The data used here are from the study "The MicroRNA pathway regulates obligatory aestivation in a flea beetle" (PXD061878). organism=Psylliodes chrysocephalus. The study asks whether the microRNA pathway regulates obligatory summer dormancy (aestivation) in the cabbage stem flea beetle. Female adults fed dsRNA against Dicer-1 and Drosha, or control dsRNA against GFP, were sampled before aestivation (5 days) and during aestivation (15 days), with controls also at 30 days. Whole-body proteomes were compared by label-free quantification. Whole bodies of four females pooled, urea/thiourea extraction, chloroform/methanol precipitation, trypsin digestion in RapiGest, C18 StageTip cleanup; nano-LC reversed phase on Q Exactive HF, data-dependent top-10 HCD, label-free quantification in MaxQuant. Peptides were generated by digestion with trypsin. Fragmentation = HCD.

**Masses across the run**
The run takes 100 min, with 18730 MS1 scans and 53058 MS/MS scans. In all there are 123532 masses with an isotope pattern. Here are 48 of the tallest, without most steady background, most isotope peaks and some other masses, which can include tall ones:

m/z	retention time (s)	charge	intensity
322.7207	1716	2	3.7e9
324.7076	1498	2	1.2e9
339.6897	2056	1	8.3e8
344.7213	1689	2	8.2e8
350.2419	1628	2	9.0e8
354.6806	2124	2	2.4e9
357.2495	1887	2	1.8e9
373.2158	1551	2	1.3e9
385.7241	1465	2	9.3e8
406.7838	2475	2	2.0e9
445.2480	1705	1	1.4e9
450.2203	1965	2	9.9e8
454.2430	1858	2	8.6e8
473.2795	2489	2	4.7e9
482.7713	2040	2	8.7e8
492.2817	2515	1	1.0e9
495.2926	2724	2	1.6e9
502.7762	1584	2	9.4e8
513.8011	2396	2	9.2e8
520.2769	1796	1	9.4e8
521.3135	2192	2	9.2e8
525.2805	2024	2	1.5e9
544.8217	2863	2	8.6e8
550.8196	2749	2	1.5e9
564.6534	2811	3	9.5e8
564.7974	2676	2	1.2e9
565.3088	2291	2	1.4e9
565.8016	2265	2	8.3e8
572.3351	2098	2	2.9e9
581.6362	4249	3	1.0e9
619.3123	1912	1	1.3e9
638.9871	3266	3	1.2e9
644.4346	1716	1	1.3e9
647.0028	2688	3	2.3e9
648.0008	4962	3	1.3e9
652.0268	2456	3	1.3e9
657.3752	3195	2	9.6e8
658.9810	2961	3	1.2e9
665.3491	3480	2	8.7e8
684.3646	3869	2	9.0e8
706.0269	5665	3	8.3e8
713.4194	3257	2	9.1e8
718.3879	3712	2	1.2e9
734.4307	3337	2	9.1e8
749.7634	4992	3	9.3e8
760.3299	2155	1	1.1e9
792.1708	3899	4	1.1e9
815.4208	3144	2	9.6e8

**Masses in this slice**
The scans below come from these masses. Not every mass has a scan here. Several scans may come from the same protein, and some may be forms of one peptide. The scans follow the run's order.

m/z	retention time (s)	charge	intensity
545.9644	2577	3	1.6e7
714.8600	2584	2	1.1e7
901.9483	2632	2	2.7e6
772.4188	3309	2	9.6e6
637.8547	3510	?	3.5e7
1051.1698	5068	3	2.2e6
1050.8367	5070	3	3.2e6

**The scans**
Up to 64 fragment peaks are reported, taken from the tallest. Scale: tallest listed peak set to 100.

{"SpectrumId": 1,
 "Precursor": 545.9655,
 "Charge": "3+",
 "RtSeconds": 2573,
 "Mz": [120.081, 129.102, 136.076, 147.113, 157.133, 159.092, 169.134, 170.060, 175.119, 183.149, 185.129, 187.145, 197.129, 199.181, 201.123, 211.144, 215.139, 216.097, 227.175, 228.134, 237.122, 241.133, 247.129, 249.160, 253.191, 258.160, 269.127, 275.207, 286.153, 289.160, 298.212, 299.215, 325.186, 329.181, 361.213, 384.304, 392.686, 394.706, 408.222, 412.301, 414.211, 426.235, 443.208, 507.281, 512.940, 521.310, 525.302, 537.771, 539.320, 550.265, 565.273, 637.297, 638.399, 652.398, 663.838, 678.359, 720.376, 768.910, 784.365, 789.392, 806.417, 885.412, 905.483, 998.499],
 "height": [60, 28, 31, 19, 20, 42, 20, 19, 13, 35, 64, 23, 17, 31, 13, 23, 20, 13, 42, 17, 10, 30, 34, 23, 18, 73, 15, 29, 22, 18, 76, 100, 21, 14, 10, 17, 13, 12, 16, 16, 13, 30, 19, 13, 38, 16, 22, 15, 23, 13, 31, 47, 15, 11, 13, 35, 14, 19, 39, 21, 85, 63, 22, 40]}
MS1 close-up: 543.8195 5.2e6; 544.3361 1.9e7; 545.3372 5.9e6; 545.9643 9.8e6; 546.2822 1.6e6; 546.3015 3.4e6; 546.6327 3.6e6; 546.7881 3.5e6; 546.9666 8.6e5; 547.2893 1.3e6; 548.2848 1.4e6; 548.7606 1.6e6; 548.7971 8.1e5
Peptide call: VPLNTIITFSC(cam)DKK
How sure: near certain
Alternative assignments: none
Source protein: Sushi domain-containing protein (PSYICH_LOCUS70, A0A9P0CID1)
Annotated peaks: 120.081 F immonium, 129.102 y1-H2O, 147.113 y1, 169.134 a2, 197.129 b2, 275.207 y2, 325.186 int(PLN), 329.181 int(LNT), 392.686 y6²⁺, 426.235 int(PLNT), 443.208 y7²⁺, 512.940 y13³⁺, 525.302 b5, 539.320 int(PLNTI), 550.265 y4, 637.297 y5, 652.398 int(PLNTII), 663.838 y11²⁺, 720.376 y12²⁺, 768.910 y13²⁺, 784.365 y6, 885.412 y7, 998.499 y8

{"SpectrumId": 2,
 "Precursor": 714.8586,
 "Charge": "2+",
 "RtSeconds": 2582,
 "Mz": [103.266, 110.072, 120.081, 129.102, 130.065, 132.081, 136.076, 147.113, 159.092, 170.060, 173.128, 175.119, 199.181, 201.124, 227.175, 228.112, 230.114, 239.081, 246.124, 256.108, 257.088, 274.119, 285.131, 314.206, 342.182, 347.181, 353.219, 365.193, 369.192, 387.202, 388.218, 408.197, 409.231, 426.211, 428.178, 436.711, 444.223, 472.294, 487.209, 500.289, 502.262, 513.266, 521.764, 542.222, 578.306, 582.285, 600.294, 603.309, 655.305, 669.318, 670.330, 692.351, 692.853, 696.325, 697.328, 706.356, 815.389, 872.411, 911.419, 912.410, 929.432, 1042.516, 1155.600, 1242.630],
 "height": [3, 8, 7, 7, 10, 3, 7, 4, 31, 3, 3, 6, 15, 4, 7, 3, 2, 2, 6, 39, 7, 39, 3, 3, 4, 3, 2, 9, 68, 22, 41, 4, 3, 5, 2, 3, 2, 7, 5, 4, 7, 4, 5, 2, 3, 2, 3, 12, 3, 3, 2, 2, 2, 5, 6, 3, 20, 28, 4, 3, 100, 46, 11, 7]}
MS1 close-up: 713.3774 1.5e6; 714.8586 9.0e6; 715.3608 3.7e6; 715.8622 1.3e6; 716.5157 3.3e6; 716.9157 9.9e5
Peptide call: WSIIGGPDTNPGSK
How sure: near certain
Alternative assignments: none
Source protein: Sushi domain-containing protein (PSYICH_LOCUS70, A0A9P0CID1)
Annotated peaks: 129.102 y1-H2O, 147.113 y1, 159.092 W immonium, 173.128 int(SI-CO), 199.181 int(II-CO), 201.124 int(SI), 227.175 int(II), 246.124 a2, 256.108 b2-H2O, 274.119 b2, 314.206 int(SII), 369.192 b3-H2O, 387.202 b3, 388.218 y4, 408.197 y8²⁺, 428.178 int(PDTN), 436.711 y9²⁺, 472.294 a4, 500.289 b4, 502.262 y5, 521.764 y11²⁺, 578.306 y12²⁺, 603.309 y6, 815.389 y8, 872.411 y9, 911.419 y10-H2O, 912.410 y10-NH3, 929.432 y10, 1042.516 y11, 1155.600 y12, 1242.630 y13

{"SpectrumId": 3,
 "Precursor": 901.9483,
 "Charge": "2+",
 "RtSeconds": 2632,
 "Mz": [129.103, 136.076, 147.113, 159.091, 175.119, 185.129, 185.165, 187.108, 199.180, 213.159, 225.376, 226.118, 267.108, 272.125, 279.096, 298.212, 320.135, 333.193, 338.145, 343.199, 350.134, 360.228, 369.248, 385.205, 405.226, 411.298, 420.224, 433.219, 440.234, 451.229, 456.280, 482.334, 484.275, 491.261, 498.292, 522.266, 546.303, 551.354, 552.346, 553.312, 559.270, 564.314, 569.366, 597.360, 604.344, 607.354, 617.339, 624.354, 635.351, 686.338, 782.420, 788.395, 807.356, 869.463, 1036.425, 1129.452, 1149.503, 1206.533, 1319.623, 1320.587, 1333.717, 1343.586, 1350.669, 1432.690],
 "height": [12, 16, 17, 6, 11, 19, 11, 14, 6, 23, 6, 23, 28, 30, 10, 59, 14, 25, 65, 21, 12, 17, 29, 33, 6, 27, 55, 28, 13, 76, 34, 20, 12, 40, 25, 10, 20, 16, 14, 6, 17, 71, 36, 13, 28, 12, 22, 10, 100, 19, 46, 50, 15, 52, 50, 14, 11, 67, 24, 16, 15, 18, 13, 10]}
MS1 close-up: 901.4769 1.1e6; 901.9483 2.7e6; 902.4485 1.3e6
Peptide call: VN(deam)GVLIGIGGDGGSSGSNNK
How sure: very likely
Alternative assignments: none
Source protein: Sushi domain-containing protein (PSYICH_LOCUS70, A0A9P0CID1)
Annotated peaks: 129.103 y1-H2O, 147.113 y1, 187.108 a2, 272.125 b3, 456.280 a5, 484.275 b5, 569.366 a6, 597.360 b6, 807.356 y9, 1036.425 y12, 1149.503 y13, 1206.533 y14, 1319.623 y15, 1432.690 y16

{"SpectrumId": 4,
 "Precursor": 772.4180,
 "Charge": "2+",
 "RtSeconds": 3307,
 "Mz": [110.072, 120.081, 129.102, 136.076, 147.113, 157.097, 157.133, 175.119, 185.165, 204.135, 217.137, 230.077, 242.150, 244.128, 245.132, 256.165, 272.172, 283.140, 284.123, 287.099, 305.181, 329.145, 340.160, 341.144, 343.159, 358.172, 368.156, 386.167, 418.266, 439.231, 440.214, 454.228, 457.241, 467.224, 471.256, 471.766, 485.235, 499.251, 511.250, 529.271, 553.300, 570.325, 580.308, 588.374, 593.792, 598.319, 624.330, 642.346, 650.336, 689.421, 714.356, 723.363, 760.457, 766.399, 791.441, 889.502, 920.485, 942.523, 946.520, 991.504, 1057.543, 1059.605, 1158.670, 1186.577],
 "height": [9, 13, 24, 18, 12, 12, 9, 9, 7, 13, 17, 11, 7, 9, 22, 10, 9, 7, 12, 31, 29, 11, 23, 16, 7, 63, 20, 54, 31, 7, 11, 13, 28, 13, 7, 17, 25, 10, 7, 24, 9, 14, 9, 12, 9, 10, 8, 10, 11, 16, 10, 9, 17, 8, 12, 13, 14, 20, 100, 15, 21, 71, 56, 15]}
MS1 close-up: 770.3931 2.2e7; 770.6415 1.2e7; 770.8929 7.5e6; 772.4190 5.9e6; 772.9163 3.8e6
Peptide call: GGDGVVLGEATGIITGK
How sure: near certain
Alternative assignments: none
Source protein: Sushi domain-containing protein (PSYICH_LOCUS70, A0A9P0CID1)
Annotated peaks: 129.102 y1-H2O, 147.113 y1, 157.097 int(GV), 204.135 y2, 230.077 b3, 256.165 int(GVV), 287.099 b4, 305.181 y3, 329.145 int(GDGV), 358.172 a5, 368.156 b5-H2O, 386.167 b5, 418.266 y4, 457.241 a6, 467.224 b6-H2O, 485.235 b6, 570.325 a7, 580.308 b7-H2O, 588.374 y6, 598.319 b7, 689.421 y7, 760.457 y8, 889.502 y9, 946.520 y10, 1059.605 y11, 1158.670 y12

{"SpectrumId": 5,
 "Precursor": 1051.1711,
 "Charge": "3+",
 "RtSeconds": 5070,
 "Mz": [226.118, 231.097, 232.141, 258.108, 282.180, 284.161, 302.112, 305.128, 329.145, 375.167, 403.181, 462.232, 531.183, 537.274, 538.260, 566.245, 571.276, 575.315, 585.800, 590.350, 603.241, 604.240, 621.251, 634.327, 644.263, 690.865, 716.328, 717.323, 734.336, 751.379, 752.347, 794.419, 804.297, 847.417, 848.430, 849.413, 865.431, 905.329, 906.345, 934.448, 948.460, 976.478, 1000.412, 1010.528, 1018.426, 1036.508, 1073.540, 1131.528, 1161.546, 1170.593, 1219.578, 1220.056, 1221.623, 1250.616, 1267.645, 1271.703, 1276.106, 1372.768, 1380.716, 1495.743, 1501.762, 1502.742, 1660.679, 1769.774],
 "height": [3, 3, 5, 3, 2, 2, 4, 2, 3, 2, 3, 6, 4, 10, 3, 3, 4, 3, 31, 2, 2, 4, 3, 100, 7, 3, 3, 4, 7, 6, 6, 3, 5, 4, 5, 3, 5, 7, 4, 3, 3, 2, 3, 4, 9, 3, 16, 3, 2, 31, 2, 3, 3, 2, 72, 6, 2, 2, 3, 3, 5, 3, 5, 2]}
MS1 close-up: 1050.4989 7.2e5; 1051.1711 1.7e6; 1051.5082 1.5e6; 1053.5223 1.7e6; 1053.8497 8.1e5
Peptide call: LSSDYSVITC(cam)LGGDWDLPPPQC(cam)LLTEGR selected as M+2
How sure: near certain
Alternative assignments: none
Source protein: Sushi domain-containing protein (PSYICH_LOCUS70, A0A9P0CID1)
Annotated peaks: 226.118 int(PQ), 231.097 int(TE), 232.141 y2, 302.112 int(DW), 375.167 int(ITC(cam)), 403.181 b4, 462.232 y4, 537.274 y9²⁺, 566.245 b5, 575.315 y5, 585.800 y10²⁺, 634.327 y11²⁺, 690.865 y12²⁺, 734.336 b7-H2O, 752.347 b7, 847.417 b8-H2O, 848.430 y7, 865.431 b8, 948.460 b9-H2O, 976.478 y8, 1073.540 y9, 1170.593 y10, 1250.616 y11-NH3, 1267.645 y11, 1495.743 y13, 1769.774 b16

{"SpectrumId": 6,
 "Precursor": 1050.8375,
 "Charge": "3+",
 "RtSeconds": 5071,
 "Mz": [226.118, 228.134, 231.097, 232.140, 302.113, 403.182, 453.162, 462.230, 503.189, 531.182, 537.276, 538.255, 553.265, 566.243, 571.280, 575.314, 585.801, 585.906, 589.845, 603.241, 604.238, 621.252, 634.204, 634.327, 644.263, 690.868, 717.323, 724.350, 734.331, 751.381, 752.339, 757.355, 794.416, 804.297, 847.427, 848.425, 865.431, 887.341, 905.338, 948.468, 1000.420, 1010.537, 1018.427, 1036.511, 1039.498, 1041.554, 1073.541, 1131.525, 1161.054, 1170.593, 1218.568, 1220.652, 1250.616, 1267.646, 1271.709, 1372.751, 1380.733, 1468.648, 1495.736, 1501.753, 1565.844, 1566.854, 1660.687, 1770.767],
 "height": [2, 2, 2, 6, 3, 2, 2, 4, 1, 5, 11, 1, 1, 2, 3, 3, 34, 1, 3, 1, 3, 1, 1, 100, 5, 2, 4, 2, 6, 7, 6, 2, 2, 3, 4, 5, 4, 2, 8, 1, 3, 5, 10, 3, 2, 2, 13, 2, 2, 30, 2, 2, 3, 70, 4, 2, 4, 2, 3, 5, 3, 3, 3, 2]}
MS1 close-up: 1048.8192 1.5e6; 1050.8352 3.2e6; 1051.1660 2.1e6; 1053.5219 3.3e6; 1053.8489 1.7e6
Peptide call: LSSDYSVITC(cam)LGGDWDLPPPQC(cam)LLTEGR selected as M+1
How sure: near certain
Alternative assignments: none
Source protein: Sushi domain-containing protein (PSYICH_LOCUS70, A0A9P0CID1)
Annotated peaks: 226.118 int(PQ), 228.134 int(LGG), 231.097 int(TE), 232.140 y2, 302.113 int(DW), 403.182 b4, 453.162 int(SSDY), 462.230 y4, 537.276 y9²⁺, 566.243 b5, 575.314 y5, 585.801 y10²⁺, 634.327 y11²⁺, 690.868 y12²⁺, 724.350 a7, 734.331 b7-H2O, 752.339 b7, 847.427 b8-H2O, 848.425 y7, 865.431 b8, 948.468 b9-H2O, 1073.541 y9, 1170.593 y10, 1250.616 y11-NH3, 1267.646 y11, 1380.733 y12

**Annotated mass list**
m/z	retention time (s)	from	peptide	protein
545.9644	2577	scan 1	VPLNTIITFSC(cam)DKK	Sushi domain-containing protein (A0A9P0CID1)
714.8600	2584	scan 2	WSIIGGPDTNPGSK	Sushi domain-containing protein (A0A9P0CID1)
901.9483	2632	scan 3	VN(deam)GVLIGIGGDGGSSGSNNK	Sushi domain-containing protein (A0A9P0CID1)
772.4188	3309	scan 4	GGDGVVLGEATGIITGK	Sushi domain-containing protein (A0A9P0CID1)
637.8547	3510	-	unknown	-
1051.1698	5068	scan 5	LSSDYSVITC(cam)LGGDWDLPPPQC(cam)LLTEGR selected as M+2	Sushi domain-containing protein (A0A9P0CID1)
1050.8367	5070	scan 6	LSSDYSVITC(cam)LGGDWDLPPPQC(cam)LLTEGR selected as M+1	Sushi domain-containing protein (A0A9P0CID1)

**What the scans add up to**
- Scans 1, 2, 3, 4, 5 and 6: 5 peptides of Sushi domain-containing protein (PSYICH_LOCUS70, A0A9P0CID1). These scans cover residues 44-71, 74-101, 148-164 and 359-378 of its 674 residues.